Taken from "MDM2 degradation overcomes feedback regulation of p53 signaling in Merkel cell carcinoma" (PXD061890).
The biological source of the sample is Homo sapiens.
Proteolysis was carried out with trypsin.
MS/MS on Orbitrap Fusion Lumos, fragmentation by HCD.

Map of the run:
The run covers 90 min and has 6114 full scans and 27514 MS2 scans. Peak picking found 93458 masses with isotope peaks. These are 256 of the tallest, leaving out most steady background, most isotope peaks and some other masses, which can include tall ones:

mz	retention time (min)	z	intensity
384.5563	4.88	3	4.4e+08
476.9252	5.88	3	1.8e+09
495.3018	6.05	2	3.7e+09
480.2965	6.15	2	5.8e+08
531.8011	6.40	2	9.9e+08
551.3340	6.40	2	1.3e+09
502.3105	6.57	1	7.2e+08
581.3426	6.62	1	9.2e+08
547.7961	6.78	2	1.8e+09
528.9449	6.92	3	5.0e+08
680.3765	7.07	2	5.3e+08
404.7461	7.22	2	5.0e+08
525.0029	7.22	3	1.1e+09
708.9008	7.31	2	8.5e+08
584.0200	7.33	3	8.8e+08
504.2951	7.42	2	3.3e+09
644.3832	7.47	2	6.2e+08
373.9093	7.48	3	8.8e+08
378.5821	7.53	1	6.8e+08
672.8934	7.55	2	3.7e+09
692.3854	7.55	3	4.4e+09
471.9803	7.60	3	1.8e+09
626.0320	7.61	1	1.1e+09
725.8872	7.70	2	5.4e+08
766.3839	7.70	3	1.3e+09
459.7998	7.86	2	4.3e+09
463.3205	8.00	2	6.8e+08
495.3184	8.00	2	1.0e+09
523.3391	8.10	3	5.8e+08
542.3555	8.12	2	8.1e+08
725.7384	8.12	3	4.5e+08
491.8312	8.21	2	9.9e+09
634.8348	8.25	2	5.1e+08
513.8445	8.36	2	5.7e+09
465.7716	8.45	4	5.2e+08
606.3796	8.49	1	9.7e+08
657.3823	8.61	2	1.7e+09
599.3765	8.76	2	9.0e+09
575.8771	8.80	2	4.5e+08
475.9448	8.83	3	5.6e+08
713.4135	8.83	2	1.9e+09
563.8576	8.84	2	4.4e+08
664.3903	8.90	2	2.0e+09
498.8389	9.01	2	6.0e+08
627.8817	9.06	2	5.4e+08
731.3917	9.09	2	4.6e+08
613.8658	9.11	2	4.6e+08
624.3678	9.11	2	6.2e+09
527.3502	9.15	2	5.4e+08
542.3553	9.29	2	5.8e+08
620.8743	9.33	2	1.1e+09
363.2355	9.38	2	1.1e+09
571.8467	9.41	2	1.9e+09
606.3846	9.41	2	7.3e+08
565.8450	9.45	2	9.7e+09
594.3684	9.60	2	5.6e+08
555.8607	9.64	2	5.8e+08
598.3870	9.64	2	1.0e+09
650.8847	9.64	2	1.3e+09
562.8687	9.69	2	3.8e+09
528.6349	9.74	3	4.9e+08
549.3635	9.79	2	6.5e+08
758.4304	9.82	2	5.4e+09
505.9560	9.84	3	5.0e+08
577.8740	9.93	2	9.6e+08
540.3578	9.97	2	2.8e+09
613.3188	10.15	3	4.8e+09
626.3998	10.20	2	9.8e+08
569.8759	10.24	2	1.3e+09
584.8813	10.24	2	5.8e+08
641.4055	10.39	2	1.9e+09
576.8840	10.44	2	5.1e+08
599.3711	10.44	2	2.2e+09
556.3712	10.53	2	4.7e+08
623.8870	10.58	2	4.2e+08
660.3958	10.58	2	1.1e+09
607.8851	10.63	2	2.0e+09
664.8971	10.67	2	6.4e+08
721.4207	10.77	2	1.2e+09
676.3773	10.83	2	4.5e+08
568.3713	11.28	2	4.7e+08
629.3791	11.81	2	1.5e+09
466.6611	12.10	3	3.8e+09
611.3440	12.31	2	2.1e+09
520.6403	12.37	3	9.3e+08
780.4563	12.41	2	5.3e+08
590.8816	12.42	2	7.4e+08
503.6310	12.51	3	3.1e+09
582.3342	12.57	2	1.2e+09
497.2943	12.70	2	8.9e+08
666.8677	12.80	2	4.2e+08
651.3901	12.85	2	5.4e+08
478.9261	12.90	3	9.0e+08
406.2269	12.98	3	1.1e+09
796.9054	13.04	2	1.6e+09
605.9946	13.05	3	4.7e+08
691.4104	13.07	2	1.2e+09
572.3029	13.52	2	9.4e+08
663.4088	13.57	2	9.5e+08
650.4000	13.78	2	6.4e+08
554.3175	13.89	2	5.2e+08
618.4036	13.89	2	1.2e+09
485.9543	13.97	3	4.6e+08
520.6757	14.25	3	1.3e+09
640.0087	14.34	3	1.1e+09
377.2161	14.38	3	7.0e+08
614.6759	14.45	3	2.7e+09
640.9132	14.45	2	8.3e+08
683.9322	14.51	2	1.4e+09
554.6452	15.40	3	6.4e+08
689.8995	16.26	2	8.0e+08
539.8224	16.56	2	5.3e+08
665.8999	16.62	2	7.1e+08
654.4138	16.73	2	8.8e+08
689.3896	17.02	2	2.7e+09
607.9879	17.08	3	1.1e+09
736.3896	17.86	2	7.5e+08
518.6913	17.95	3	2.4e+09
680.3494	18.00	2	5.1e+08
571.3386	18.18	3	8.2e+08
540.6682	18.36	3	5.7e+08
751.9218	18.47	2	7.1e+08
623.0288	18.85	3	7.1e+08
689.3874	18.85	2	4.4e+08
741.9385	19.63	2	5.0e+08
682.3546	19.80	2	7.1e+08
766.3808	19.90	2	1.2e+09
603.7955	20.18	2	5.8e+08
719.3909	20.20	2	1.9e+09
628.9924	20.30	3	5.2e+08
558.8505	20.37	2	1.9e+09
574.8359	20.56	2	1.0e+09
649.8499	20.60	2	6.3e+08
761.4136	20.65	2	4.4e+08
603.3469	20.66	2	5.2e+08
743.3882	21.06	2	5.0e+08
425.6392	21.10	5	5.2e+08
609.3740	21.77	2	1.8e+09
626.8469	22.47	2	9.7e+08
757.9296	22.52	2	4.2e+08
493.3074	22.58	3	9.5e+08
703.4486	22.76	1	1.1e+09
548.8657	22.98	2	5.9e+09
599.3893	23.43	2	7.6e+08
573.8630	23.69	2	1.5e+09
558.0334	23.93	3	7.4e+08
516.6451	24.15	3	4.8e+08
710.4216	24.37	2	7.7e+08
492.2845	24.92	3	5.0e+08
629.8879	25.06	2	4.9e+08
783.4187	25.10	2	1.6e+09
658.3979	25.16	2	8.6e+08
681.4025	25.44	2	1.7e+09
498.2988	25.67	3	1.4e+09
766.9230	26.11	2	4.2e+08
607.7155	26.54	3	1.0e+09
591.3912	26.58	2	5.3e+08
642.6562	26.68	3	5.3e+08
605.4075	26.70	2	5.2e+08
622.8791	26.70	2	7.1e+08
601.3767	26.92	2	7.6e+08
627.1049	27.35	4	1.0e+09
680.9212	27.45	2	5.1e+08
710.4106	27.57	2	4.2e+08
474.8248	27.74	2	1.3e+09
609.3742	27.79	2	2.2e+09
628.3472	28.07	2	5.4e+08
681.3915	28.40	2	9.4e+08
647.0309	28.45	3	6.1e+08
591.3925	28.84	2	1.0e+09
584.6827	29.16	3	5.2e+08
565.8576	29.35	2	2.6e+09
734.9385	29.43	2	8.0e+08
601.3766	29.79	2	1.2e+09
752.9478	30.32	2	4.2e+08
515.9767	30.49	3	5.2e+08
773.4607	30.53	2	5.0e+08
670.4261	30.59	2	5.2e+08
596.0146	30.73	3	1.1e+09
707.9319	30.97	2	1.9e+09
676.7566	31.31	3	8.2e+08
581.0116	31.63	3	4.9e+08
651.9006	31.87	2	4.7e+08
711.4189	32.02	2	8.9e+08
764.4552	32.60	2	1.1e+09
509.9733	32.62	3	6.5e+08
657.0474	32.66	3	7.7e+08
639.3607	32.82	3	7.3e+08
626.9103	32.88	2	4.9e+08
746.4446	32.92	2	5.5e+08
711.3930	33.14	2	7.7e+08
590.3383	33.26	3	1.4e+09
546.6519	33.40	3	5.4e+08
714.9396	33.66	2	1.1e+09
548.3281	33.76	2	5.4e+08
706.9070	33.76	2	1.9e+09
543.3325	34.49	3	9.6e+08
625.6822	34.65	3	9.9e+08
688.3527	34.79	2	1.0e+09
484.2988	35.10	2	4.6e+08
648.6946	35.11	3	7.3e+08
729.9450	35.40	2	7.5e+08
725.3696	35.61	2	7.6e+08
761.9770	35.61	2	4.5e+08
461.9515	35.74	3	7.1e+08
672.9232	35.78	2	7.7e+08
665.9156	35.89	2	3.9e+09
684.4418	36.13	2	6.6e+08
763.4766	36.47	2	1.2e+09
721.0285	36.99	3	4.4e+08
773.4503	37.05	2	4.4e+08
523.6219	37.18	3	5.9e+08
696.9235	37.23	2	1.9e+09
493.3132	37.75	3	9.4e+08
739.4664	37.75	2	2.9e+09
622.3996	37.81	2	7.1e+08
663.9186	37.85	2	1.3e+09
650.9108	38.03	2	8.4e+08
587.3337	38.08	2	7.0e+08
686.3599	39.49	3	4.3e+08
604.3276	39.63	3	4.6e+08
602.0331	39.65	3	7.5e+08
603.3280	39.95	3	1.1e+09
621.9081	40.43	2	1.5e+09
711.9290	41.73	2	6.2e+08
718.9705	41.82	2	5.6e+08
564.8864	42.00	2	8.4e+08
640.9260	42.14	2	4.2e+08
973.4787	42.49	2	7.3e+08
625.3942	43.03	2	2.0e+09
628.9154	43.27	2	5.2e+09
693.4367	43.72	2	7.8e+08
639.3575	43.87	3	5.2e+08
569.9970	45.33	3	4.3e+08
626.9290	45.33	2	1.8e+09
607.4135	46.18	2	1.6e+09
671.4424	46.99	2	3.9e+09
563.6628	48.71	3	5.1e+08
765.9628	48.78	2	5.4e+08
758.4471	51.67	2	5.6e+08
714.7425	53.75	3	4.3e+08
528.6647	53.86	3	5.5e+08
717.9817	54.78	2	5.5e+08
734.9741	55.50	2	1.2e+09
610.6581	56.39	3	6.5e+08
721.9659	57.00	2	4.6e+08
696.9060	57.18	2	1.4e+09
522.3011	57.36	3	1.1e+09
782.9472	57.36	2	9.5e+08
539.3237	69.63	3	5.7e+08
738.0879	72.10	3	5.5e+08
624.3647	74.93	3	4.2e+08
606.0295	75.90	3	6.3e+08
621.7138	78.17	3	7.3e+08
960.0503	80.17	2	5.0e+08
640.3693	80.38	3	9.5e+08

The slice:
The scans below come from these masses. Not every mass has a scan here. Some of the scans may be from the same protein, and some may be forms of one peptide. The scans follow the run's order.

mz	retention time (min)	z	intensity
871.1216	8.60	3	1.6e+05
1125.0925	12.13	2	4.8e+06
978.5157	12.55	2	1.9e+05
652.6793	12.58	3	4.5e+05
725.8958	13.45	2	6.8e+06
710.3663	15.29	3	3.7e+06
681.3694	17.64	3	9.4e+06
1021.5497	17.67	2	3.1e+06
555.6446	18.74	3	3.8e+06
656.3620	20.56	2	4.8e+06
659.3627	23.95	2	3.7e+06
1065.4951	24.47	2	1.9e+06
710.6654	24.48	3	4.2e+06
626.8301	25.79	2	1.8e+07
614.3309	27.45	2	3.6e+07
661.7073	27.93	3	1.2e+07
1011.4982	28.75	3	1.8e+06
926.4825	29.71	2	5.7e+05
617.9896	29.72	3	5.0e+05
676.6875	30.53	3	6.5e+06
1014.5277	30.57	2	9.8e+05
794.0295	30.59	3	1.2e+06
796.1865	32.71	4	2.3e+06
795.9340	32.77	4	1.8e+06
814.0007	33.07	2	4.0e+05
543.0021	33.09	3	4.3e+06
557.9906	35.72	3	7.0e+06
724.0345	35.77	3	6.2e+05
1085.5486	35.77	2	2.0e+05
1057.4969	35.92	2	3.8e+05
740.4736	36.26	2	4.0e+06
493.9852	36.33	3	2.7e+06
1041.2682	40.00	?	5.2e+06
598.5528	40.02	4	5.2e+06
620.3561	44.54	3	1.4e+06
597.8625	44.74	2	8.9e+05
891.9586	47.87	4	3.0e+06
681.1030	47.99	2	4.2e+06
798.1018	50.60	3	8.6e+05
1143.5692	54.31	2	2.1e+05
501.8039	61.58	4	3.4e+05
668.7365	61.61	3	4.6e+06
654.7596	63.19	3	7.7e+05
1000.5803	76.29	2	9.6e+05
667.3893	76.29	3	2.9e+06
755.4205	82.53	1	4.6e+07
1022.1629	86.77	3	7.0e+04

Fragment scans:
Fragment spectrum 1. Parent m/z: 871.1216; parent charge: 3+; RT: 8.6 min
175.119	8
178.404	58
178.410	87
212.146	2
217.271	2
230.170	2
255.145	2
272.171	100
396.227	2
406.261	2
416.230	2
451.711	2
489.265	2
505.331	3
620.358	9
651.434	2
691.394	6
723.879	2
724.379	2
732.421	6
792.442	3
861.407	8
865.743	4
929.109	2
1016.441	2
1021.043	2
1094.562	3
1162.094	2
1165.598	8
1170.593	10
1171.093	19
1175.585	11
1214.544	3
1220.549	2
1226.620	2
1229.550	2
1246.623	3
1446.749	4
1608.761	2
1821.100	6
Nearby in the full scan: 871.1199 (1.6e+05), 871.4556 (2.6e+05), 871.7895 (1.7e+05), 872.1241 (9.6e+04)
Annotated peaks:
- y1, 175.12
- y2, 272.17
- y11, 1446.75
- y11²⁺, 723.88
- b1, 406.26
- b2, 505.33
- b3, 620.36
- b4, 691.39
- b5, 792.44
- b9, 1094.56
- b10, 1165.60
- b15, 1608.76
- b16²⁺, 1021.04
- b19²⁺, 1170.59
- y2-NH3, 255.15
- internal SDK(+304.21)P, 732.42
- y11²⁺+i, 724.38
- b19²⁺+i, 1171.09
ID: (+304.21)-TVN(+0.98)ATGSSAAPGSSDK(+304.21)PSDPR
Posterior probability: 0.99

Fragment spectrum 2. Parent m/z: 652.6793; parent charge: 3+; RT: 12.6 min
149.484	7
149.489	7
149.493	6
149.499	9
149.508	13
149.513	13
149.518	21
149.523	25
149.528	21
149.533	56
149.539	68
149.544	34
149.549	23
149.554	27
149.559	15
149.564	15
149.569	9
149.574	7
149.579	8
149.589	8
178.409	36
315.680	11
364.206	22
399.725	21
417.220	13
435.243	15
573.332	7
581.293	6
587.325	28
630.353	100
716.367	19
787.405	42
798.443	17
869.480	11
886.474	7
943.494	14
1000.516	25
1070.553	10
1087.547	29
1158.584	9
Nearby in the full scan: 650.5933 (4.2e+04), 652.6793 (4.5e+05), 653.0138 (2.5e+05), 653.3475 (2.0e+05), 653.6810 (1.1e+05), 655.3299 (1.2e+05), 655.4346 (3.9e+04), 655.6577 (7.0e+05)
Annotated peaks:
- y4, 417.22
- y6, 587.33
- y7, 716.37
- y8, 787.41
- y9, 886.47
- y10, 943.49
- y11, 1000.52
- y12, 1087.55
- y13, 1158.58
- b4, 573.33
- b5, 630.35
- b7, 798.44
- b8, 869.48
- b11, 1070.55
ID: (+304.21)-GPGGGPAASGGVAEGIANGR
Posterior probability: 0.99

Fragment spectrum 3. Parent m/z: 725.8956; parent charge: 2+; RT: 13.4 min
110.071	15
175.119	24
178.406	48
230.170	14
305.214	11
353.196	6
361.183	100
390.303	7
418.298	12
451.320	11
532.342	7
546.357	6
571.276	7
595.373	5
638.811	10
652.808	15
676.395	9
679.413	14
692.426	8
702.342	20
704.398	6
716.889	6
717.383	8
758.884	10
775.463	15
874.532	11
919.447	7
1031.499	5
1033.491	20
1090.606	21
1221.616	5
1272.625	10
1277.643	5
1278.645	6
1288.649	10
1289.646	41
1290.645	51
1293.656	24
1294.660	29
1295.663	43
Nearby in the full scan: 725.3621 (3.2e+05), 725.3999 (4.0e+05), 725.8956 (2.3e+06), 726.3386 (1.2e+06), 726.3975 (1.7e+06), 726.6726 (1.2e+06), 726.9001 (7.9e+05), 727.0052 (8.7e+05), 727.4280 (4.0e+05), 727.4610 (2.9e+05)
Annotated peaks:
- y1, 175.12
- y3, 361.18
- y9, 919.45
- y10, 1033.49
- b1, 418.30
- b2, 532.34
- b4, 676.40
- b5, 775.46
- b6, 874.53
- b8, 1090.61
- a1, 390.30
- precursor-H2O²⁺, 716.89
- precursor-NH3²⁺, 717.38
- intact tag, 305.21
ID: (+304.21)-LNGSVVTDGER
Posterior probability: 0.99

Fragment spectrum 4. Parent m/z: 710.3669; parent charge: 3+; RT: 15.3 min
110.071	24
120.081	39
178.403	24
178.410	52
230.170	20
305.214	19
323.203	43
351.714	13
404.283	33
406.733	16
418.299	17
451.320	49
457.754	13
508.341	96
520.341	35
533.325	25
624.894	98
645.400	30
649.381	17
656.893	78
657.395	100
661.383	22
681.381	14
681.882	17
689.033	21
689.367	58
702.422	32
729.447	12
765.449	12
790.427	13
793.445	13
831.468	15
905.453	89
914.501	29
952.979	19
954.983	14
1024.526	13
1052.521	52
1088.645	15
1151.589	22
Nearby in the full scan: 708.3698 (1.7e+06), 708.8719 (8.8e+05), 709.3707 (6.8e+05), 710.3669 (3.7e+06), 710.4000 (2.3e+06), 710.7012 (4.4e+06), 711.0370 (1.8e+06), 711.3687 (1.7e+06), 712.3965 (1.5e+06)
Annotated peaks:
- y1, 451.32
- y2, 508.34
- y3, 645.40
- y3²⁺, 323.20
- y4, 702.42
- y4²⁺, 351.71
- y5, 831.47
- b1, 404.28
- b2, 533.33
- b3, 661.38
- b4, 790.43
- b5, 905.45
- b6, 1052.52
- b7, 1151.59
- y6-CH4SO, 914.50
- a6, 1024.53
- precursor-CH4SO³⁺, 689.03
- immonium H, 110.07
- immonium F, 120.08
- intact tag, 305.21
ID: (+304.21)-VEQEDFVM(+15.99)EGHGK(+304.21)
Posterior probability: 0.99

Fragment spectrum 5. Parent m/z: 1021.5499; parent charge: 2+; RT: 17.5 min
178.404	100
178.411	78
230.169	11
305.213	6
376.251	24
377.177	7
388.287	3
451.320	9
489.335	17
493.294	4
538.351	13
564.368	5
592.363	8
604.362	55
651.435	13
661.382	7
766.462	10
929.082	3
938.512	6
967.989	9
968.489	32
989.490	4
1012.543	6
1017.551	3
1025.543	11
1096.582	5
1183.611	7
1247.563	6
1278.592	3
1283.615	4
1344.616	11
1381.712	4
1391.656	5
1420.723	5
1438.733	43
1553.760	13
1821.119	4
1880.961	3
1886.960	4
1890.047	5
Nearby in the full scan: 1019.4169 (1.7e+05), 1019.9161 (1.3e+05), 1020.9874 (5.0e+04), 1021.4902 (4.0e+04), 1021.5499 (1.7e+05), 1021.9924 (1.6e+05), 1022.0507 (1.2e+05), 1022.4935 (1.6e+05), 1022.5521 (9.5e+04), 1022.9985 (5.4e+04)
Annotated peaks:
- y1, 451.32
- y2, 538.35
- y3, 651.44
- y4, 766.46
- y6, 938.51
- y7, 1025.54
- y8, 1096.58
- y9, 1183.61
- y11, 1381.71
- y12, 1438.73
- y13, 1553.76
- b1, 376.25
- b2, 489.34
- b3, 604.36
- b4, 661.38
- b8, 1017.55
- b12, 1391.66
- y12-H2O, 1420.72
- precursor-H2O²⁺, 1012.54
- intact tag, 305.21
ID: (+304.21)-AIN(+0.98)GPTSASGDDISK(+304.21)
Posterior probability: 0.99

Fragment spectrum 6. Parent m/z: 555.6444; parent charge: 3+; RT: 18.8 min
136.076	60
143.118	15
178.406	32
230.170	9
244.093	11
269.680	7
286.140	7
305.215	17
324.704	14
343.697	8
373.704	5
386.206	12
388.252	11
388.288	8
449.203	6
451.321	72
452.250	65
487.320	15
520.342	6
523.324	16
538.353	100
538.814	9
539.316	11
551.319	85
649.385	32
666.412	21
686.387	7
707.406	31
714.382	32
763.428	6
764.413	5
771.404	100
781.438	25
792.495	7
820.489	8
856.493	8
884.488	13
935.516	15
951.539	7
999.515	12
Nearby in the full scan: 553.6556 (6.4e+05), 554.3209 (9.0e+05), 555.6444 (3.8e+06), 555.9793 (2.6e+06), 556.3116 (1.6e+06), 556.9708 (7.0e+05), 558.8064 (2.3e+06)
Annotated peaks:
- y1, 451.32
- y2, 538.35
- y2²⁺, 269.68
- y3, 666.41
- y4, 781.44
- y6, 951.54
- b1, 452.25
- b2, 551.32
- b3, 714.38
- b4, 771.40
- b5, 884.49
- b6, 999.52
- y2-H2O, 520.34
- y3-NH3, 649.39
- y3-H2O²⁺, 324.70
- y4-H2O, 763.43
- y4-NH3, 764.41
- b2-CH4SO, 487.32
- b4-CH4SO, 707.41
- b5-CH4SO, 820.49
- b6-CH4SO, 935.52
- a2, 523.32
- a3, 686.39
- a5, 856.49
- internal DQ, 244.09
- internal GLD, 286.14
- internal YGLD, 449.20
- immonium Y, 136.08
- intact tag, 305.22
ID: (+304.21)-M(+15.99)VYGLDQSK(+304.21)
Posterior probability: 0.99

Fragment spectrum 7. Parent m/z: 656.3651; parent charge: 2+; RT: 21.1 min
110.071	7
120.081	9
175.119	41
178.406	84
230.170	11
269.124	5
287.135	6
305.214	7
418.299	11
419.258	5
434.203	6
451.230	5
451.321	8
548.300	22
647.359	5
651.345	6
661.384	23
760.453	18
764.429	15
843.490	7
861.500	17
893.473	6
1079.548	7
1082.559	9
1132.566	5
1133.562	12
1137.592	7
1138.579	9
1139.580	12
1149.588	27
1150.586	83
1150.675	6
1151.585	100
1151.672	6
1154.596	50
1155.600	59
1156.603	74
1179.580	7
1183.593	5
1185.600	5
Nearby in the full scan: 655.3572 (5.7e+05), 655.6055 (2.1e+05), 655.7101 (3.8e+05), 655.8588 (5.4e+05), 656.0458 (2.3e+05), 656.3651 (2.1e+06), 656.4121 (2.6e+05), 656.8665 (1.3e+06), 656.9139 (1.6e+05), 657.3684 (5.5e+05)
Annotated peaks:
- y1, 175.12
- y3, 451.23
- y5, 651.35
- y6, 764.43
- y7, 893.47
- b1, 419.26
- b2, 548.30
- b3, 661.38
- b4, 760.45
- b5, 861.50
- y2-NH3, 287.14
- y3-NH3, 434.20
- b5-H2O, 843.49
- precursor-H2O²⁺, 647.36
- immonium F, 120.08
- intact tag, 305.21
ID: (+304.21)-NEIVTFER
Posterior probability: 0.99

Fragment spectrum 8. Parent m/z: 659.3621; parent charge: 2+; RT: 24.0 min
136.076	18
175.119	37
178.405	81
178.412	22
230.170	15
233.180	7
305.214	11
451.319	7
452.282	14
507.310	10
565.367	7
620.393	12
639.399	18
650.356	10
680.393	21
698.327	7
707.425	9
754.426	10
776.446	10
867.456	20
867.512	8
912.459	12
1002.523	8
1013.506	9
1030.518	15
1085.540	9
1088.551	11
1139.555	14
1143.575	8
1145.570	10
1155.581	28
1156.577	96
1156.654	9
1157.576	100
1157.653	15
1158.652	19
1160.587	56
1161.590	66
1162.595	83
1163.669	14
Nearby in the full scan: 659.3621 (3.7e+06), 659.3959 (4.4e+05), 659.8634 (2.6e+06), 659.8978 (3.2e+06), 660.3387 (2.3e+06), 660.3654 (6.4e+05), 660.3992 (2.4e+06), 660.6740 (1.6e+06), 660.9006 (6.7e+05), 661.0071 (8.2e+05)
Annotated peaks:
- y1, 175.12
- y5, 698.33
- y7, 912.46
- b2, 507.31
- b3, 620.39
- b4, 707.43
- b5, 867.46
- b6, 1030.52
- a6, 1002.52
- precursor-H2O²⁺, 650.36
- immonium Y, 136.08
- intact tag, 305.21
ID: (+304.21)-TTISC(+57.02)YLR
Posterior probability: 0.99

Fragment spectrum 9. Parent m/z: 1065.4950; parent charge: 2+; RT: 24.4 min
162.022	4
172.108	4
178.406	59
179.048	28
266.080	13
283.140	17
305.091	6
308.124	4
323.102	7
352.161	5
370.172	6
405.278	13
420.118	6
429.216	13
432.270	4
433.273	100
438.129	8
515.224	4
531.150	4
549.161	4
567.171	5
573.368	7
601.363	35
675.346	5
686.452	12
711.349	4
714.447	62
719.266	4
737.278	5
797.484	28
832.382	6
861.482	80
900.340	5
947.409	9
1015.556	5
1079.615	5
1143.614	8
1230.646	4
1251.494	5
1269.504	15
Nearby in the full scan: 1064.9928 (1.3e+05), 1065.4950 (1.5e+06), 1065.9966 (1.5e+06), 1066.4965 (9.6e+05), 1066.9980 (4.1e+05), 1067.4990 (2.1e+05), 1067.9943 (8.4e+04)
Annotated peaks:
- y1, 179.05
- y2, 266.08
- y3, 323.10
- y4, 438.13
- y5, 567.17
- y7, 737.28
- y8, 900.34
- y12, 1269.50
- b1, 433.27
- b3, 601.36
- b4, 714.45
- b5, 861.48
- b7, 1015.56
- b8, 1143.61
- b9, 1230.65
- y3-H2O, 305.09
- y4-H2O, 420.12
- y5-H2O, 549.16
- y7-H2O, 719.27
- y12-H2O, 1251.49
- b5-CH4SO, 797.48
- b8-CH4SO, 1079.62
- a1, 405.28
- a3, 573.37
- a4, 686.45
- internal PGQ, 283.14
- internal SYG, 308.12
- internal PGQS, 370.17
- internal PAIM(+15.99), 429.22
ID: (+304.21)-QPAIM(+15.99)PGQSYGLEDGSC(+57.02)
Posterior probability: 0.99

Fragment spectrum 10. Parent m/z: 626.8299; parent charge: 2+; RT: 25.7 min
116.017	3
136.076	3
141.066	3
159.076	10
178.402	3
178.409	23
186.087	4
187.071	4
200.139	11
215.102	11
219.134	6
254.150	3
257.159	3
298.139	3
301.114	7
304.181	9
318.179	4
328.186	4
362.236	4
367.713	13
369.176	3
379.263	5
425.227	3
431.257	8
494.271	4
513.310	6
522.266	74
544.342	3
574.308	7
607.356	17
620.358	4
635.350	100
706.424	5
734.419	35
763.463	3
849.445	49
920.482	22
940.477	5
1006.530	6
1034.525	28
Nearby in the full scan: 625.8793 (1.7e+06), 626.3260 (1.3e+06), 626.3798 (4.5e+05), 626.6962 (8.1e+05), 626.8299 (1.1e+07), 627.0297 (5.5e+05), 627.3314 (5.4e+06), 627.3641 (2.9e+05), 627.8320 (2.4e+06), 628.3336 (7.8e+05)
Annotated peaks:
- y2, 219.13
- b1, 362.24
- b2, 522.27
- b3, 635.35
- b4, 734.42
- b5, 849.45
- b6, 920.48
- b7, 1034.53
- a2, 494.27
- a3, 607.36
- a4, 706.42
- a7, 1006.53
- internal DA-CO, 159.08
- internal AN, 186.09
- internal DA, 187.07
- internal VD, 215.10
- internal DAN, 301.11
- internal IVD, 328.19
ID: (+304.21)-GC(+57.02)IVDANLS
Posterior probability: 0.99

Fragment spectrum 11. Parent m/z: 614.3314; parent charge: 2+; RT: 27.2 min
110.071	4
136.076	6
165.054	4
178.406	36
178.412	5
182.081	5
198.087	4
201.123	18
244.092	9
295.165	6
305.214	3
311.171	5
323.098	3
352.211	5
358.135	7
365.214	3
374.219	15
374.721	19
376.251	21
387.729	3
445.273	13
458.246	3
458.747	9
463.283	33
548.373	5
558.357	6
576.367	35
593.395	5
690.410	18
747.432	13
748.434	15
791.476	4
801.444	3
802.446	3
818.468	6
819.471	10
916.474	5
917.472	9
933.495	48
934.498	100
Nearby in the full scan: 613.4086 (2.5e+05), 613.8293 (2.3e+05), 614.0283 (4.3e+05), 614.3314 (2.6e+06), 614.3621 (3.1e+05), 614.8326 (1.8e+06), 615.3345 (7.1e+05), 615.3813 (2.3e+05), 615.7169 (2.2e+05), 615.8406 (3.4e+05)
Annotated peaks:
- y1, 182.08
- y2, 295.17
- b1, 376.25
- b2, 463.28
- b3, 576.37
- b4, 690.41
- b5, 747.43
- b6, 818.47
- b7, 933.50
- b2-H2O, 445.27
- b3-H2O, 558.36
- b6-NH3, 801.44
- b7-NH3, 916.47
- a3, 548.37
- internal SL, 201.12
- internal GAD, 244.09
- internal NGAD, 358.14
- immonium Y, 136.08
- intact tag, 305.21
ID: (+304.21)-ASLNGADIY
Posterior probability: 0.99

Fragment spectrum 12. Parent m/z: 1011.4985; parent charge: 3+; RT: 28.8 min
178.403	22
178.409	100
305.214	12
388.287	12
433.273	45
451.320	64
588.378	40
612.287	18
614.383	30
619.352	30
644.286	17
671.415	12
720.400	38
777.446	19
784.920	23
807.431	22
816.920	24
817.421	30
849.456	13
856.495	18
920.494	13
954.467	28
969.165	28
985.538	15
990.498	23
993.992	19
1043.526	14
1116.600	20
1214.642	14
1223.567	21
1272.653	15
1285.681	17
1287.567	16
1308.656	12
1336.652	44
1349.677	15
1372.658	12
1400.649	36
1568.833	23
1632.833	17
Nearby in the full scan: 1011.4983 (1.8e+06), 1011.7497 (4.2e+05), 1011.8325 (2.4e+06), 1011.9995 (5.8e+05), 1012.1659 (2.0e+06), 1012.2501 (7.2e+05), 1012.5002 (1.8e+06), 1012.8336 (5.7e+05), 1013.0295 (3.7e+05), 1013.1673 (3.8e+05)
Annotated peaks:
- y1, 451.32
- y2, 588.38
- y4, 849.46
- y5, 920.49
- y9, 1349.68
- y12, 1632.83
- y12²⁺, 816.92
- b1, 433.27
- b2, 619.35
- b3, 720.40
- b4, 807.43
- b8, 1287.57
- b9, 1400.65
- y3-CH4SO, 671.42
- y5-CH4SO, 856.50
- y6-CH4SO, 985.54
- y8-CH4SO, 1214.64
- y9-CH4SO, 1285.68
- y12-CH4SO, 1568.83
- y12-CH4SO²⁺, 784.92
- a9, 1372.66
- intact tag, 305.21
- y12²⁺+i, 817.42
ID: (+304.21)-QWTSMM(+31.99)EGLPSVATQEANM(+15.99)HK(+304.21)
Posterior probability: 0.50
Next best: (+304.21)-QWTSM(+31.99)MEGLPSVATQEANM(+15.99)HK(+304.21) (0.40)

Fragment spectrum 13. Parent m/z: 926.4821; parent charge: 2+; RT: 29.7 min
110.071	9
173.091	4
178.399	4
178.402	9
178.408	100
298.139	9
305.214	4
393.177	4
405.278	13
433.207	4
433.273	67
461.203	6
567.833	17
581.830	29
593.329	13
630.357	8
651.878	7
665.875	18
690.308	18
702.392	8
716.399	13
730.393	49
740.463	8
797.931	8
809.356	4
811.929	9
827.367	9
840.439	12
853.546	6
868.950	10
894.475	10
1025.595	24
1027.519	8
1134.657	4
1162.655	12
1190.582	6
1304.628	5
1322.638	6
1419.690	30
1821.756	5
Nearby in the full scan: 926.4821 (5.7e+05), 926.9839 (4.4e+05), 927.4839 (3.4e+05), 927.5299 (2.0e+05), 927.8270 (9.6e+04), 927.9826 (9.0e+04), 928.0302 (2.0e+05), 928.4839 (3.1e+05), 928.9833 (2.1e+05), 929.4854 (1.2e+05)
Annotated peaks:
- y2, 173.09
- y4, 393.18
- y7, 690.31
- y8, 827.37
- y13, 1322.64
- y14, 1419.69
- b1, 433.27
- b4, 740.46
- b5, 853.55
- b7, 1025.60
- b8, 1162.66
- b8²⁺, 581.83
- b9²⁺, 630.36
- b10²⁺, 665.88
- b11²⁺, 730.39
- b12²⁺, 811.93
- b13²⁺, 840.44
- b14²⁺, 868.95
- y8-H2O, 809.36
- y13-H2O, 1304.63
- a1, 405.28
- a8, 1134.66
- internal PAE, 298.14
- internal PAEY, 461.20
- internal PPLLGD, 593.33
- immonium H, 110.07
- intact tag, 305.21
ID: (+304.21)-QPPLLGDHPAEYGGP
Posterior probability: 0.99

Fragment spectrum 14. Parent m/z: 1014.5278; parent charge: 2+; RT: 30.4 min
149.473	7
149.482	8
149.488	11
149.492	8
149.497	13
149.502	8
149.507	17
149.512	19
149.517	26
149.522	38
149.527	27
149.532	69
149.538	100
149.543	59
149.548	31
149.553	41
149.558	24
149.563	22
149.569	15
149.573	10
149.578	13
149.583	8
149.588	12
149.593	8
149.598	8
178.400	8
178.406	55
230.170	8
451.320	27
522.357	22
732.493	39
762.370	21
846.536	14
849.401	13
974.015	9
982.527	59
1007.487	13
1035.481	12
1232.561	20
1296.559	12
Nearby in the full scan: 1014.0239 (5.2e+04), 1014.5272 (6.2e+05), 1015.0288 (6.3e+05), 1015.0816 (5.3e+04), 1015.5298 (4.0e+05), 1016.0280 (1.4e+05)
Annotated peaks:
- y1, 451.32
- y2, 522.36
- y4, 732.49
- y5, 846.54
- b5, 762.37
- b6, 849.40
- b7, 1035.48
- b9, 1296.56
- b9-CH4SO, 1232.56
- a7, 1007.49
- precursor-CH4SO²⁺, 982.53
ID: (+304.21)-GGNNDSWM(+15.99)NPLAK(+304.21)
Posterior probability: 0.99

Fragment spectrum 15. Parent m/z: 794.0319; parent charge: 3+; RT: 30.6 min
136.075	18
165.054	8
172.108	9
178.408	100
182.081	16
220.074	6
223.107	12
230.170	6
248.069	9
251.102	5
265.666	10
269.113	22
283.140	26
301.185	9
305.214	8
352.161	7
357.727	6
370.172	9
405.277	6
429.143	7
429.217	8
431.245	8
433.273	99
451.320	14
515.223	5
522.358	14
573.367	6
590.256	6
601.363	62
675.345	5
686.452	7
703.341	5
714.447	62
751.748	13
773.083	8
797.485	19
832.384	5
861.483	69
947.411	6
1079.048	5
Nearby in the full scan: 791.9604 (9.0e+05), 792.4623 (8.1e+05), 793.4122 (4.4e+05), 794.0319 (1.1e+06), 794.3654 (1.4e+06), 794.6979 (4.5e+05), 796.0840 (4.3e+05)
Compared with scan 9, this peptide measures about 250.10 Da heavier. Recurring here: scan 9's b1, b3, b4 and b5. Moved by the same mass: that scan's y1 to 429.14 (y3 here).
Annotated peaks:
- y1, 182.08
- y2, 269.11
- y3, 429.14
- b1, 433.27
- b3, 601.36
- b4, 714.45
- b5, 861.48
- y2-H2O, 251.10
- b5-CH4SO, 797.49
- a1, 405.28
- a3, 573.37
- a4, 686.45
- internal SC(+57.02)-CO, 220.07
- internal SC(+57.02), 248.07
- internal PGQ, 283.14
- internal PGQS, 370.17
- internal PAIM(+15.99), 429.22
- internal PGQSYG, 590.26
- immonium Y, 136.08
- intact tag, 305.21
ID: (+304.21)-QPAIM(+15.99)PGQSYGLEDGSC(+57.02)SY
Posterior probability: 0.90

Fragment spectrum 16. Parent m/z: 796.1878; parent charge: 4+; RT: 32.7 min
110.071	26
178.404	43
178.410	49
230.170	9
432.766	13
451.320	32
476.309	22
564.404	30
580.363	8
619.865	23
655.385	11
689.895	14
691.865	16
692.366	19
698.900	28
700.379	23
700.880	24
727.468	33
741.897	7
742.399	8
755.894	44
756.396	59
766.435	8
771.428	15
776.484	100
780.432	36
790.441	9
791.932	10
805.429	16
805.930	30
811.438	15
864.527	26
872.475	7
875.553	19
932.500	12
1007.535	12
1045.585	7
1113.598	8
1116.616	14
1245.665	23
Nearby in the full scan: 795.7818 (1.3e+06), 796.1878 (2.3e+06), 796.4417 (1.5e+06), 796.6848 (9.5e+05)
Annotated peaks:
- y1, 451.32
- y2, 564.40
- y3, 727.47
- y4, 864.53
- y4²⁺, 432.77
- y11²⁺, 811.44
- b3²⁺, 476.31
- b6²⁺, 619.87
- b7²⁺, 655.39
- b8²⁺, 698.90
- b9²⁺, 780.43
- b11²⁺, 872.48
- b8-H2O²⁺, 689.90
- b9-H2O²⁺, 771.43
- immonium H, 110.07
ID: (+304.21)-K(+304.21)VDATDASYPSVNTC(+57.02)VHYLK(+304.21) isolated at M+1
Posterior probability: 0.99

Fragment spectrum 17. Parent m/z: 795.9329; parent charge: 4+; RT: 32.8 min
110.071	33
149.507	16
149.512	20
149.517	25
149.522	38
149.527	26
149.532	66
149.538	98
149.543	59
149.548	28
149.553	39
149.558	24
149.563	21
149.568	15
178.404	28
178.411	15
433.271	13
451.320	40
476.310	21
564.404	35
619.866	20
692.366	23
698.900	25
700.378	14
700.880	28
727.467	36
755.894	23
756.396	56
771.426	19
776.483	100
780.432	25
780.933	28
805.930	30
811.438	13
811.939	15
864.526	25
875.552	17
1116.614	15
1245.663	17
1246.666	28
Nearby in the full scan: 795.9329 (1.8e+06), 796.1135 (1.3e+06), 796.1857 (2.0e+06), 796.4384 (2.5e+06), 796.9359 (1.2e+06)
Annotated peaks:
- y1, 451.32
- y2, 564.40
- y3, 727.47
- y4, 864.53
- y11²⁺, 811.44
- b3²⁺, 476.31
- b6²⁺, 619.87
- b8²⁺, 698.90
- b9²⁺, 780.43
- b9-H2O²⁺, 771.43
- immonium H, 110.07
- b9²⁺+i, 780.93
- y11²⁺+i, 811.94
ID: (+304.21)-K(+304.21)VDATDASYPSVNTC(+57.02)VHYLK(+304.21)
Posterior probability: 0.90

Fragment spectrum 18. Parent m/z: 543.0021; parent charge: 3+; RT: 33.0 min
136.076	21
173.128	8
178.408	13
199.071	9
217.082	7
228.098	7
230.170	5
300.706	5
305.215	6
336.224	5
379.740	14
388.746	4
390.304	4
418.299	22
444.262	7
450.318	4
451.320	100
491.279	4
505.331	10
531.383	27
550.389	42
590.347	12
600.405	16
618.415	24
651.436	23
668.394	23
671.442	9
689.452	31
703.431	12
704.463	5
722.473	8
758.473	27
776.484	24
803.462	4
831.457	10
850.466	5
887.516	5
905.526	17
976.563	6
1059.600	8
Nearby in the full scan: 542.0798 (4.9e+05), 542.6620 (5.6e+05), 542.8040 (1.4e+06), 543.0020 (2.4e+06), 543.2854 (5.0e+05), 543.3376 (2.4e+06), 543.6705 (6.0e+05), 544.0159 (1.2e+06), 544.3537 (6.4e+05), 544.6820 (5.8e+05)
Annotated peaks:
- y1, 451.32
- y2, 550.39
- y3, 651.44
- y4, 722.47
- b1, 418.30
- b2, 531.38
- b3, 618.42
- b4, 689.45
- b5, 776.48
- b6, 905.53
- b7, 976.56
- y4-H2O, 704.46
- b3-H2O, 600.41
- b4-H2O, 671.44
- b5-H2O, 758.47
- b6-H2O, 887.52
- b8-H2O, 1059.60
- a1, 390.30
- internal SE-H2O, 199.07
- internal SE, 217.08
- intact tag, 305.22
ID: (+304.21)-ILSASEATVK(+304.21)
Posterior probability: 0.99

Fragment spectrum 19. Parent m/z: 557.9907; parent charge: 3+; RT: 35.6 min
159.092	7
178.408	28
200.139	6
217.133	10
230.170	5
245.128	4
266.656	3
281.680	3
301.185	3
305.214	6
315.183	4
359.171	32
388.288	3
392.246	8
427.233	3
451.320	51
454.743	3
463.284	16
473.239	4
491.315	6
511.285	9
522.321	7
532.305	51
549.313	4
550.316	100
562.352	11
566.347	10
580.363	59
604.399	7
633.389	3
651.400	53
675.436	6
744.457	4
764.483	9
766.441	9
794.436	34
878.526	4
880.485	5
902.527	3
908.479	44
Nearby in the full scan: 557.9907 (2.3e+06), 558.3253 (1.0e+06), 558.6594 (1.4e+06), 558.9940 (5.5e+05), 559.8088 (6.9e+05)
Annotated peaks:
- y1, 451.32
- y2, 566.35
- b1, 392.25
- b2, 491.32
- b3, 604.40
- b4, 675.44
- b5-H2O, 744.46
- b7-H2O, 902.53
- immonium W, 159.09
- intact tag, 305.21
ID: (+304.21)-SVLASASWDK(+304.21)
Posterior probability: 0.95
Apparently also in the isolation window: (+304.21)-SASPFNLAEK(+304.21), charge 3, m/z 557.99; its peaks: b2 463.28, b3 550.32, y2 580.36, y3 651.40, y4 764.48, b5 794.44, y5 878.53, b6 908.48

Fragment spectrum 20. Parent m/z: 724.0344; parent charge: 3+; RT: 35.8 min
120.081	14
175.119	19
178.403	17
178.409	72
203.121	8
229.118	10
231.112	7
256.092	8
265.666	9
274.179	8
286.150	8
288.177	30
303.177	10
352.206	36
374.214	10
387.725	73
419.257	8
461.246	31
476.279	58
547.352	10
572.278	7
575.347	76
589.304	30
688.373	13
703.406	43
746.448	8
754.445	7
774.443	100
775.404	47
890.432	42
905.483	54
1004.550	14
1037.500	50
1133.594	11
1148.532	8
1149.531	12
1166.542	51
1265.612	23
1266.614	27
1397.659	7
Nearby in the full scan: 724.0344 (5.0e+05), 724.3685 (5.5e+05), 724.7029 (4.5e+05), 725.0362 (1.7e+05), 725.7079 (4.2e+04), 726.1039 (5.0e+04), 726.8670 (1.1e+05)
Annotated peaks:
- y1, 175.12
- y2, 303.18
- y3, 374.21
- y4, 461.25
- y5, 589.30
- y6, 688.37
- y7, 775.40
- y8, 890.43
- y9, 1037.50
- y10, 1166.54
- y11, 1265.61
- b1, 419.26
- b2, 476.28
- b3, 575.35
- b4, 703.41
- b5, 774.44
- b6, 905.48
- b7, 1004.55
- b8, 1133.59
- y2-NH3, 286.15
- y5-NH3, 572.28
- y10-H2O, 1148.53
- a3, 547.35
- a5, 746.45
- internal VE, 229.12
- immonium F, 120.08
- y10-H2O+i, 1149.53
- y11+i, 1266.61
ID: (+304.21)-NGVQAMVEFDSVQSAQR
Posterior probability: 0.99

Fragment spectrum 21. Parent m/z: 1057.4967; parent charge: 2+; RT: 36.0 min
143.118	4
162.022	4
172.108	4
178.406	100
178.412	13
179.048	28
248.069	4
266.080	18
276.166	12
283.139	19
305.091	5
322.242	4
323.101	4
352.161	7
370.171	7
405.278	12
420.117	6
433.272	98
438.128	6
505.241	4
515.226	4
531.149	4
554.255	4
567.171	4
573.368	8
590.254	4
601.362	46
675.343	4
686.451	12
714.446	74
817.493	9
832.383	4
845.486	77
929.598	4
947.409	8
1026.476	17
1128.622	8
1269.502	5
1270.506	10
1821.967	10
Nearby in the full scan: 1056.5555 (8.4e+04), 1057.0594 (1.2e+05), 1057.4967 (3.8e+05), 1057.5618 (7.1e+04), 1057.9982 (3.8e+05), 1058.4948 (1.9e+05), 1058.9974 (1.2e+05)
Relative to scan 9, this peptide measures about 16.00 Da lighter. The peaks in common include that scan's b3, b4, y1, y2, y3, y4, y5 and y12. Shifted by that mass: scan 9's b5 to 845.49.
Annotated peaks:
- y1, 179.05
- y2, 266.08
- y3, 323.10
- y4, 438.13
- y5, 567.17
- y12, 1269.50
- b1, 433.27
- b3, 601.36
- b4, 714.45
- b5, 845.49
- y2-H2O, 248.07
- y3-H2O, 305.09
- y4-H2O, 420.12
- a1, 405.28
- a3, 573.37
- a4, 686.45
- a5, 817.49
- internal PGQ, 283.14
- internal PGQS, 370.17
- internal PGQSYG, 590.25
ID: (+304.21)-QPAIMPGQSYGLEDGSC(+57.02)
Posterior probability: 0.99

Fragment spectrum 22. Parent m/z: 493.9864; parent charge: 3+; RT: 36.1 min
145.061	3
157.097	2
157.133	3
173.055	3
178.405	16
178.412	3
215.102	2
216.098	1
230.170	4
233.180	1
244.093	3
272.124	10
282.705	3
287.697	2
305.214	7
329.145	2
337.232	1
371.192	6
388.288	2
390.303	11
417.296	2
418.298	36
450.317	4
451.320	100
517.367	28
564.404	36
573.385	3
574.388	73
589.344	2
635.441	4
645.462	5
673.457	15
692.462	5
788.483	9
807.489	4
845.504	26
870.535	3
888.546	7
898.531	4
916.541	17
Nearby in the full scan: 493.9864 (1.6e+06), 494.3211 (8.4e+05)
Annotated peaks:
- y1, 451.32
- y2, 564.40
- y2²⁺, 282.71
- y3, 635.44
- y4, 692.46
- y5, 807.49
- b1, 418.30
- b2, 517.37
- b3, 574.39
- b4, 673.46
- b5, 788.48
- b6, 845.50
- b7, 916.54
- y6-H2O, 888.55
- b7-H2O, 898.53
- a1, 390.30
- a4, 645.46
- internal DG-CO, 145.06
- internal VG, 157.10
- internal DG, 173.06
- internal VD, 215.10
- internal DGA, 244.09
- internal GVD, 272.12
- internal GVDG, 329.15
- internal VGVD, 371.19
- intact tag, 305.21
ID: (+304.21)-IVGVDGAIK(+304.21)
Posterior probability: 0.99

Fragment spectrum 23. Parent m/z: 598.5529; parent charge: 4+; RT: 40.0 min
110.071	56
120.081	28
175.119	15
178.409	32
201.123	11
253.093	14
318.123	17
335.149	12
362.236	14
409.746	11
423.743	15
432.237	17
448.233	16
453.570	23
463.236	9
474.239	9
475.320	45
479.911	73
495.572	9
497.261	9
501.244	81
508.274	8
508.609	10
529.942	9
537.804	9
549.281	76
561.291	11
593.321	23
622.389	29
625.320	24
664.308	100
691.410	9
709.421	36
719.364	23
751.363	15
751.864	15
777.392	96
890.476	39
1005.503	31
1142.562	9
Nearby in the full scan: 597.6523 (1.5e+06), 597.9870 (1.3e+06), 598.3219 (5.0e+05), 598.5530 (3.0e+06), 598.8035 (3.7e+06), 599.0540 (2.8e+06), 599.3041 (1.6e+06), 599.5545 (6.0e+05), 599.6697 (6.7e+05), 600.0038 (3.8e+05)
Annotated peaks:
- y1, 175.12
- y2, 335.15
- y3, 448.23
- y4, 549.28
- y5, 664.31
- y6, 777.39
- y7, 890.48
- y8, 1005.50
- y9, 1142.56
- b1, 362.24
- b2, 475.32
- b3, 622.39
- b4, 709.42
- b5²⁺, 423.74
- b6²⁺, 497.26
- b7²⁺, 561.29
- b8²⁺, 625.32
- b10²⁺, 751.36
- b10³⁺, 501.24
- y2-NH3, 318.12
- b4-H2O, 691.41
- internal HD, 253.09
- immonium H, 110.07
- immonium F, 120.08
- b10²⁺+i, 751.86
ID: (+304.21)-GLFSHM(+15.99)QQHDILDTLC(+57.02)R
Posterior probability: 0.99

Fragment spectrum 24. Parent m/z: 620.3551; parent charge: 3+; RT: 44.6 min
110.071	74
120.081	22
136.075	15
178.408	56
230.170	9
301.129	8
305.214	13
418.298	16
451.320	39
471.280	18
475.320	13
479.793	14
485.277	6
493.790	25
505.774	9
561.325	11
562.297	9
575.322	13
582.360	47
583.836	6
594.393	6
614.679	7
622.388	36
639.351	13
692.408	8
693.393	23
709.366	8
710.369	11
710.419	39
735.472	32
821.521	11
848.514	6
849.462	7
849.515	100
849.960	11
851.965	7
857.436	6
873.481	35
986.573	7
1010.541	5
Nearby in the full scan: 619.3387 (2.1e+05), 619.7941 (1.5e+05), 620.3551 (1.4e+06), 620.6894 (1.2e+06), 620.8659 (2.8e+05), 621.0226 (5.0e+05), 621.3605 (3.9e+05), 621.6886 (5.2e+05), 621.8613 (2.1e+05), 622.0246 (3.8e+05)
Annotated peaks:
- y1, 451.32
- y2, 582.36
- y3, 710.42
- y4, 873.48
- y5, 1010.54
- y5²⁺, 505.77
- b1, 418.30
- b2, 475.32
- b3, 622.39
- b4, 735.47
- b5, 849.52
- b6, 986.57
- b6²⁺, 493.79
- b7²⁺, 575.32
- b8²⁺, 639.35
- y3-H2O, 692.41
- y3-NH3, 693.39
- b6-NH3²⁺, 485.28
- a3, 594.39
- a5, 821.52
- precursor-NH3³⁺, 614.68
- internal HY, 301.13
- immonium H, 110.07
- immonium F, 120.08
- immonium Y, 136.08
- intact tag, 305.21
ID: (+304.21)-LGFLNHYQMK(+304.21)
Posterior probability: 0.99

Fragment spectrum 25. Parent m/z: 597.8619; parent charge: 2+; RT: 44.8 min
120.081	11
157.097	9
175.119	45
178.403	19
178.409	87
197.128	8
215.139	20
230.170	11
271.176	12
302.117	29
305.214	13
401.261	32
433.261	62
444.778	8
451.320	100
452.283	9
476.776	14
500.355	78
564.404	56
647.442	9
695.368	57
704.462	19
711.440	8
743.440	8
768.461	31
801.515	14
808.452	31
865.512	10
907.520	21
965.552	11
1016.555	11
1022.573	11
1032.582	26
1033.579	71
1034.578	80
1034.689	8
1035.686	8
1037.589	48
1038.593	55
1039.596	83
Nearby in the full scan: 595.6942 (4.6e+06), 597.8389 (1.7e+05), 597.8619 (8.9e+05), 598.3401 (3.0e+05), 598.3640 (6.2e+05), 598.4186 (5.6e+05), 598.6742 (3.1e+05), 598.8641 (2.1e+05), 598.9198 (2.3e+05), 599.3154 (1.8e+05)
Annotated peaks:
- y1, 175.12
- y4, 500.36
- y6, 743.44
- b1, 452.28
- b3, 695.37
- b4, 808.45
- b5, 907.52
- y2-NH3, 271.18
- immonium F, 120.08
- intact tag, 305.21
ID: (+304.21)-FQDLVLR
Posterior probability: 0.99

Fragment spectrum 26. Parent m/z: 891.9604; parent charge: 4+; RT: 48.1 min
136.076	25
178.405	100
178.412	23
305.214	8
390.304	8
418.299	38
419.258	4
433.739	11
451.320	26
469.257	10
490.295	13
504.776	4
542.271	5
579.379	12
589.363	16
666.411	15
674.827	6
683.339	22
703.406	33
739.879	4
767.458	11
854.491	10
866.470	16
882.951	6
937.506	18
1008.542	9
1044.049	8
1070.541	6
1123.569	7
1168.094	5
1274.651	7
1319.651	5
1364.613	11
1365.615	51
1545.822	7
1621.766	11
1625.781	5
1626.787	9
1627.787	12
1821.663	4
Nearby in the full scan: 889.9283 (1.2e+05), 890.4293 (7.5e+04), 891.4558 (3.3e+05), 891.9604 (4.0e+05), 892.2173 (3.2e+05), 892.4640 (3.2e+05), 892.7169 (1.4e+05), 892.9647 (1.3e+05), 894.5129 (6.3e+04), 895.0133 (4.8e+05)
Annotated peaks:
- y1, 451.32
- y2, 579.38
- y3, 666.41
- y4, 767.46
- y5, 854.49
- y11, 1545.82
- y16²⁺, 1044.05
- b1, 419.26
- b2, 490.30
- b3, 589.36
- b4, 703.41
- b5, 866.47
- b6, 937.51
- b7, 1008.54
- b8, 1123.57
- b19²⁺, 1168.09
- b21²⁺, 1274.65
- immonium Y, 136.08
- intact tag, 305.21
ID: (+304.21)-NAVNYAADNQIYIAGHPAFVNYSTSQK(+304.21)
Posterior probability: 0.90

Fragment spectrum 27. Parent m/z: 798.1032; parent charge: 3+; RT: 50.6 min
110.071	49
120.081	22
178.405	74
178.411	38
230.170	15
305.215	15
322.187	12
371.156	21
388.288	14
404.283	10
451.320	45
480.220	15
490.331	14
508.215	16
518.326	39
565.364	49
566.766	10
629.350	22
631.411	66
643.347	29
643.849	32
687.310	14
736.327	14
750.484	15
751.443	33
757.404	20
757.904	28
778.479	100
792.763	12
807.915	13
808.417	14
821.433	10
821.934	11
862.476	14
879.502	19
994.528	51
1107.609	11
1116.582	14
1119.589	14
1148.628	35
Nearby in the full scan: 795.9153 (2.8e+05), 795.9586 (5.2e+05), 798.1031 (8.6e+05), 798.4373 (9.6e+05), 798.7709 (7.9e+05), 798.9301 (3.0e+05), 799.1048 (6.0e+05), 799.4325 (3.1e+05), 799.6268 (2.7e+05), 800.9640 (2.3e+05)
Annotated peaks:
- y1, 451.32
- y2, 565.36
- y3, 751.44
- y4, 879.50
- y5, 994.53
- y6, 1107.61
- y11²⁺, 807.92
- b3, 518.33
- b4, 631.41
- b5, 778.48
- b9, 1148.63
- b10²⁺, 643.35
- b12²⁺, 757.40
- b13²⁺, 821.43
- y4-NH3, 862.48
- a3, 490.33
- a5, 750.48
- internal PGTD, 371.16
- internal PGTDH, 508.22
- immonium H, 110.07
- immonium F, 120.08
- intact tag, 305.22
- b10²⁺+i, 643.85
- b12²⁺+i, 757.90
- y11²⁺+i, 808.42
- b13²⁺+i, 821.93
ID: (+304.21)-GGVLFPGTDHIDQWNK(+304.21)
Posterior probability: 0.99

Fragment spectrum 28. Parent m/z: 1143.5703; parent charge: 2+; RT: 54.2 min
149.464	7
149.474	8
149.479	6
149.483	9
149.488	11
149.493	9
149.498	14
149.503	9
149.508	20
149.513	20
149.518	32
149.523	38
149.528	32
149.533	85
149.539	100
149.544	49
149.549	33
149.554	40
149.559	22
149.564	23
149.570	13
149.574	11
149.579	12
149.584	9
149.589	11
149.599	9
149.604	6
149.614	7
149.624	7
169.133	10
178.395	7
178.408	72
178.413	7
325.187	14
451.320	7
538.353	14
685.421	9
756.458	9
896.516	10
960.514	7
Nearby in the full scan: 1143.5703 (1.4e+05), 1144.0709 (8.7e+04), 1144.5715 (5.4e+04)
Annotated peaks: -
ID: no peptide assigned

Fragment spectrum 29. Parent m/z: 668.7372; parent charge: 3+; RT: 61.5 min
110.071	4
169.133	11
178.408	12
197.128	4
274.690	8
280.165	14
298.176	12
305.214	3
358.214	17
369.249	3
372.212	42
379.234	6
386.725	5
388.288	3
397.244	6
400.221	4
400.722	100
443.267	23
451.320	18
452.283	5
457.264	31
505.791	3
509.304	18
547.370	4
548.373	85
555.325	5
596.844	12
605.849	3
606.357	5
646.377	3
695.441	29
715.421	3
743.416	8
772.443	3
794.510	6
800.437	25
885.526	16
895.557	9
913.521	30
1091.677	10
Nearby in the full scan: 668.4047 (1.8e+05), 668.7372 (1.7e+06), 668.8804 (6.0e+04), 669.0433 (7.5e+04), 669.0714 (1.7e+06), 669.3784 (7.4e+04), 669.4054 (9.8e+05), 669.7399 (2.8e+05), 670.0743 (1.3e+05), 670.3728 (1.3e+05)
Annotated peaks:
- y1, 451.32
- y2, 548.37
- y2²⁺, 274.69
- y3, 695.44
- y4, 794.51
- y5, 895.56
- y7, 1091.68
- b1, 452.28
- b2, 509.30
- b3, 606.36
- b4, 743.42
- b4²⁺, 372.21
- b5, 800.44
- b5²⁺, 400.72
- b6, 913.52
- b6²⁺, 457.26
- b7²⁺, 505.79
- b8²⁺, 555.33
- b9²⁺, 605.85
- b9-H2O²⁺, 596.84
- b10-H2O²⁺, 646.38
- a4, 715.42
- a5, 772.44
- a6, 885.53
- internal PV-CO, 169.13
- internal PV, 197.13
- internal PVT-H2O, 280.17
- internal PVT, 298.18
- internal PVTV, 397.24
- immonium H, 110.07
- intact tag, 305.21
ID: (+304.21)-FGPHGIPVTVFPK(+304.21)
Posterior probability: 0.99

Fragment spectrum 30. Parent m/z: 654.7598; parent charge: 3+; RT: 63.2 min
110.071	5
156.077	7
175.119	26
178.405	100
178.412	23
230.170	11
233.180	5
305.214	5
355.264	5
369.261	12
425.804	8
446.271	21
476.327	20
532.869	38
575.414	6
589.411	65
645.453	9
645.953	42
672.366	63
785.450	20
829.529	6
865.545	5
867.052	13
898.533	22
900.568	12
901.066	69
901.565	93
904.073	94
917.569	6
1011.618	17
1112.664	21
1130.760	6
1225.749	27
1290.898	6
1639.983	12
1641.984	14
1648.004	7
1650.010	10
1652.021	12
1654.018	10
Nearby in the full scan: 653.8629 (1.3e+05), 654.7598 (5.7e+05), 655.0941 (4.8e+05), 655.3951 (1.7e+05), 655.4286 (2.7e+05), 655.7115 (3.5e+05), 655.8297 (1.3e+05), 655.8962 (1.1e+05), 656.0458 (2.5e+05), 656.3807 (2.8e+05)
Annotated peaks:
- y1, 175.12
- y4, 446.27
- y6, 672.37
- y7, 785.45
- y8, 898.53
- y9, 1011.62
- y10, 1112.66
- y11, 1225.75
- b1²⁺, 369.26
- b2²⁺, 425.80
- b3²⁺, 476.33
- b4²⁺, 532.87
- b5²⁺, 589.41
- b6, 1290.90
- b6²⁺, 645.95
- intact tag, 305.21
ID: (+304.21)-K(+304.21)LTLLIPETAVR
Posterior probability: 0.99

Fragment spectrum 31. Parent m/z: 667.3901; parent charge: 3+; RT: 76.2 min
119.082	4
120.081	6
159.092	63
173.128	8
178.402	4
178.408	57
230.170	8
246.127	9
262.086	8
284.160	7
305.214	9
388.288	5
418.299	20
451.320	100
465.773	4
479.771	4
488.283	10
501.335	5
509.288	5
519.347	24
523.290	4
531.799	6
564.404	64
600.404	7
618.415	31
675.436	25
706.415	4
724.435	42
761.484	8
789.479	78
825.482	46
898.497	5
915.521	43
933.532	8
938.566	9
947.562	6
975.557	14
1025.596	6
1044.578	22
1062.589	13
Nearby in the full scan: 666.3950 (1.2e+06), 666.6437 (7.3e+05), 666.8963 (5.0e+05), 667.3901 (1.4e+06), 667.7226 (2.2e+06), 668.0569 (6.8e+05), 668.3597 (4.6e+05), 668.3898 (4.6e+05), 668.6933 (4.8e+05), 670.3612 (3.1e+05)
Annotated peaks:
- y1, 451.32
- y2, 564.40
- y3, 724.44
- y4, 825.48
- y5, 938.57
- y6, 1025.60
- b1, 418.30
- b2, 519.35
- b3, 618.42
- b4, 675.44
- b5, 789.48
- b6, 975.56
- b7, 1062.59
- b2-H2O, 501.34
- b3-H2O, 600.40
- b7-H2O, 1044.58
- a5, 761.48
- a6, 947.56
- internal TC(+57.02), 262.09
- immonium W, 159.09
- intact tag, 305.21
ID: (+304.21)-LTVGNWSLTC(+57.02)LK(+304.21)
Posterior probability: 0.99

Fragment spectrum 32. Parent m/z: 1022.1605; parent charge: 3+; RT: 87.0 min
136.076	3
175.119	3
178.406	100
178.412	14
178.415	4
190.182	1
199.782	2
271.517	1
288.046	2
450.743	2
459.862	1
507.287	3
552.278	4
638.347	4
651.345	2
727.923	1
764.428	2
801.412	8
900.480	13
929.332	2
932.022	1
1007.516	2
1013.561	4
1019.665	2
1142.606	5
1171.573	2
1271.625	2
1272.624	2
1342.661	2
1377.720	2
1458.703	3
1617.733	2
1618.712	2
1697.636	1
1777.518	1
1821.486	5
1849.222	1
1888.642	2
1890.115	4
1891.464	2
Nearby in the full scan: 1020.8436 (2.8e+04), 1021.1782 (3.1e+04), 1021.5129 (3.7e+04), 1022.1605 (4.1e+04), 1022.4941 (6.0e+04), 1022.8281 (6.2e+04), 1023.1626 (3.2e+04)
Relative to scan 7, this peptide measures about 1752.74 Da heavier. Recurring here: that scan's y1, y5 and y6.
Annotated peaks:
- y1, 175.12
- y4, 552.28
- y5, 651.35
- y6, 764.43
- y8, 1007.52
- y10, 1271.63
- y11, 1342.66
- y13, 1617.73
- b3, 638.35
- b4, 801.41
- b5, 900.48
- b6, 1013.56
- b7, 1142.61
- immonium Y, 136.08
- y10+i, 1272.62
ID: (+304.21)-GEFYVIEYAAC(+57.02)DATYNEIVTFER
Posterior probability: 0.99

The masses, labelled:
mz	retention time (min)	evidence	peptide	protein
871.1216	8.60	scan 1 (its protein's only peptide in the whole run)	(+304.21)-TVN(+0.98)ATGSSAAPGSSDK(+304.21)PSDPR	ZC3H4 (rests on one peptide)
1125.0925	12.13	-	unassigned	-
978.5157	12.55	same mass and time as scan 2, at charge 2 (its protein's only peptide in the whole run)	(+304.21)-GPGGGPAASGGVAEGIANGR	STOX2 (rests on one peptide)
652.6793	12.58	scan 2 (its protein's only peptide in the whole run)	(+304.21)-GPGGGPAASGGVAEGIANGR	STOX2 (rests on one peptide)
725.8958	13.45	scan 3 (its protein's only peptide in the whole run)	(+304.21)-LNGSVVTDGER	TBCEL (rests on one peptide)
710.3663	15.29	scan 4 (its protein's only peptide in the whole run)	(+304.21)-VEQEDFVM(+15.99)EGHGK(+304.21)	TNRC6B (rests on one peptide)
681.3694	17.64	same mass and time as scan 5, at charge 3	(+304.21)-AIN(+0.98)GPTSASGDDISK(+304.21)	FXR1
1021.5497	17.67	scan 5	(+304.21)-AIN(+0.98)GPTSASGDDISK(+304.21)	FXR1
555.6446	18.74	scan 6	(+304.21)-M(+15.99)VYGLDQSK(+304.21)	HNRNPL
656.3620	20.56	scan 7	(+304.21)-NEIVTFER	FXR1
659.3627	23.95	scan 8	(+304.21)-TTISC(+57.02)YLR	USP34
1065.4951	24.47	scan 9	(+304.21)-QPAIM(+15.99)PGQSYGLEDGSC(+57.02)	HNRNPL
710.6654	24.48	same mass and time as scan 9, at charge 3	(+304.21)-QPAIM(+15.99)PGQSYGLEDGSC(+57.02)	HNRNPL
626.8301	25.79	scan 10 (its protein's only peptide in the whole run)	(+304.21)-GC(+57.02)IVDANLS	RPS6 (rests on one peptide)
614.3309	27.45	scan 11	(+304.21)-ASLNGADIY	HNRNPL
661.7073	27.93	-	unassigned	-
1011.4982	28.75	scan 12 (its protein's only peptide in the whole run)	(+304.21)-QWTSMM(+31.99)EGLPSVATQEANM(+15.99)HK(+304.21) (site uncertain)	TNRC6B (rests on one peptide)
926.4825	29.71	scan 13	(+304.21)-QPPLLGDHPAEYGGP	HNRNPL
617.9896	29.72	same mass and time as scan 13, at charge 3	(+304.21)-QPPLLGDHPAEYGGP	HNRNPL
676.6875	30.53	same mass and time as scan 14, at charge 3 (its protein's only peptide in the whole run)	(+304.21)-GGNNDSWM(+15.99)NPLAK(+304.21)	TNRC6B (rests on one peptide)
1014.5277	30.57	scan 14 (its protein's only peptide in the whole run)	(+304.21)-GGNNDSWM(+15.99)NPLAK(+304.21)	TNRC6B (rests on one peptide)
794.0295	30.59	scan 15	(+304.21)-QPAIM(+15.99)PGQSYGLEDGSC(+57.02)SY	HNRNPL
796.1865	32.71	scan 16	(+304.21)-K(+304.21)VDATDASYPSVNTC(+57.02)VHYLK(+304.21) isolated at M+1	HECTD1
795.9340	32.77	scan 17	(+304.21)-K(+304.21)VDATDASYPSVNTC(+57.02)VHYLK(+304.21)	HECTD1
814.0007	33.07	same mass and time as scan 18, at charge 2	(+304.21)-ILSASEATVK(+304.21)	FXR1
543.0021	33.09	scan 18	(+304.21)-ILSASEATVK(+304.21)	FXR1
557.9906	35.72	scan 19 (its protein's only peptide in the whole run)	(+304.21)-SVLASASWDK(+304.21)	PWP2 (rests on one peptide)
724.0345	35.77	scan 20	(+304.21)-NGVQAMVEFDSVQSAQR	HNRNPL
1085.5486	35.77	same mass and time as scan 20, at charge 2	(+304.21)-NGVQAMVEFDSVQSAQR	HNRNPL
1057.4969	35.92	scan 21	(+304.21)-QPAIMPGQSYGLEDGSC(+57.02)	HNRNPL
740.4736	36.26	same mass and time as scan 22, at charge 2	(+304.21)-IVGVDGAIK(+304.21)	HECTD1
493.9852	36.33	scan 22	(+304.21)-IVGVDGAIK(+304.21)	HECTD1
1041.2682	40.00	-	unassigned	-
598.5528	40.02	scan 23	(+304.21)-GLFSHM(+15.99)QQHDILDTLC(+57.02)R	USP34
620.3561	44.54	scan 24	(+304.21)-LGFLNHYQMK(+304.21)	HNRNPL
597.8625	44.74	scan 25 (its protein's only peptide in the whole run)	(+304.21)-FQDLVLR	DYRK1B (rests on one peptide)
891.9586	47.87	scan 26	(+304.21)-NAVNYAADNQIYIAGHPAFVNYSTSQK(+304.21)	HNRNPL
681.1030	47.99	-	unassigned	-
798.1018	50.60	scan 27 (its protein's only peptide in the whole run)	(+304.21)-GGVLFPGTDHIDQWNK(+304.21)	MAPK8 (rests on one peptide)
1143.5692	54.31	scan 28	unassigned	-
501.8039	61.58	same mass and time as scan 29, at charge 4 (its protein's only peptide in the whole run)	(+304.21)-FGPHGIPVTVFPK(+304.21)	PWWP2A (rests on one peptide)
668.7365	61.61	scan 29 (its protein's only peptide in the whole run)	(+304.21)-FGPHGIPVTVFPK(+304.21)	PWWP2A (rests on one peptide)
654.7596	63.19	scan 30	(+304.21)-K(+304.21)LTLLIPETAVR	USP34
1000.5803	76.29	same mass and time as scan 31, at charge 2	(+304.21)-LTVGNWSLTC(+57.02)LK(+304.21)	HECTD1
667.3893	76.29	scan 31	(+304.21)-LTVGNWSLTC(+57.02)LK(+304.21)	HECTD1
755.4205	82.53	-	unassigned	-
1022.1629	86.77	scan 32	(+304.21)-GEFYVIEYAAC(+57.02)DATYNEIVTFER	FXR1

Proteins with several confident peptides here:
- Scans 5, 7, 18 and 32: 4 peptides of RNA-binding protein FXR1 (FXR1, P51114). These scans cover residues 89-111, 170-179 and 579-593 of its 621 residues.
- Scans 6, 9, 11, 13, 15, 20, 21, 24 and 26: 8 peptides of Heterogeneous nuclear ribonucleoprotein L (HNRNPL, P14866). These scans cover residues 152-178, 230-246, 249-257, 306-320, 385-393, 456-474 and 559-568 of its 589 residues.
- Scans 8, 23 and 30: 3 peptides of Ubiquitin carboxyl-terminal hydrolase 34 (USP34, Q70CQ2). These scans cover residues 1659-1670, 2927-2934 and 3509-3525 of its 3546 residues.
- Scans 12 and 14: 2 peptides of Trinucleotide repeat-containing gene 6B protein (TNRC6B, Q9UPQ9). These scans cover residues 1052-1064 and 1398-1418 of its 1833 residues.
- Scans 16, 17, 22 and 31: 3 peptides of E3 ubiquitin-protein ligase HECTD1 (HECTD1, Q9ULT8). These scans cover residues 92-100, 753-764 and 2565-2584 of its 2610 residues.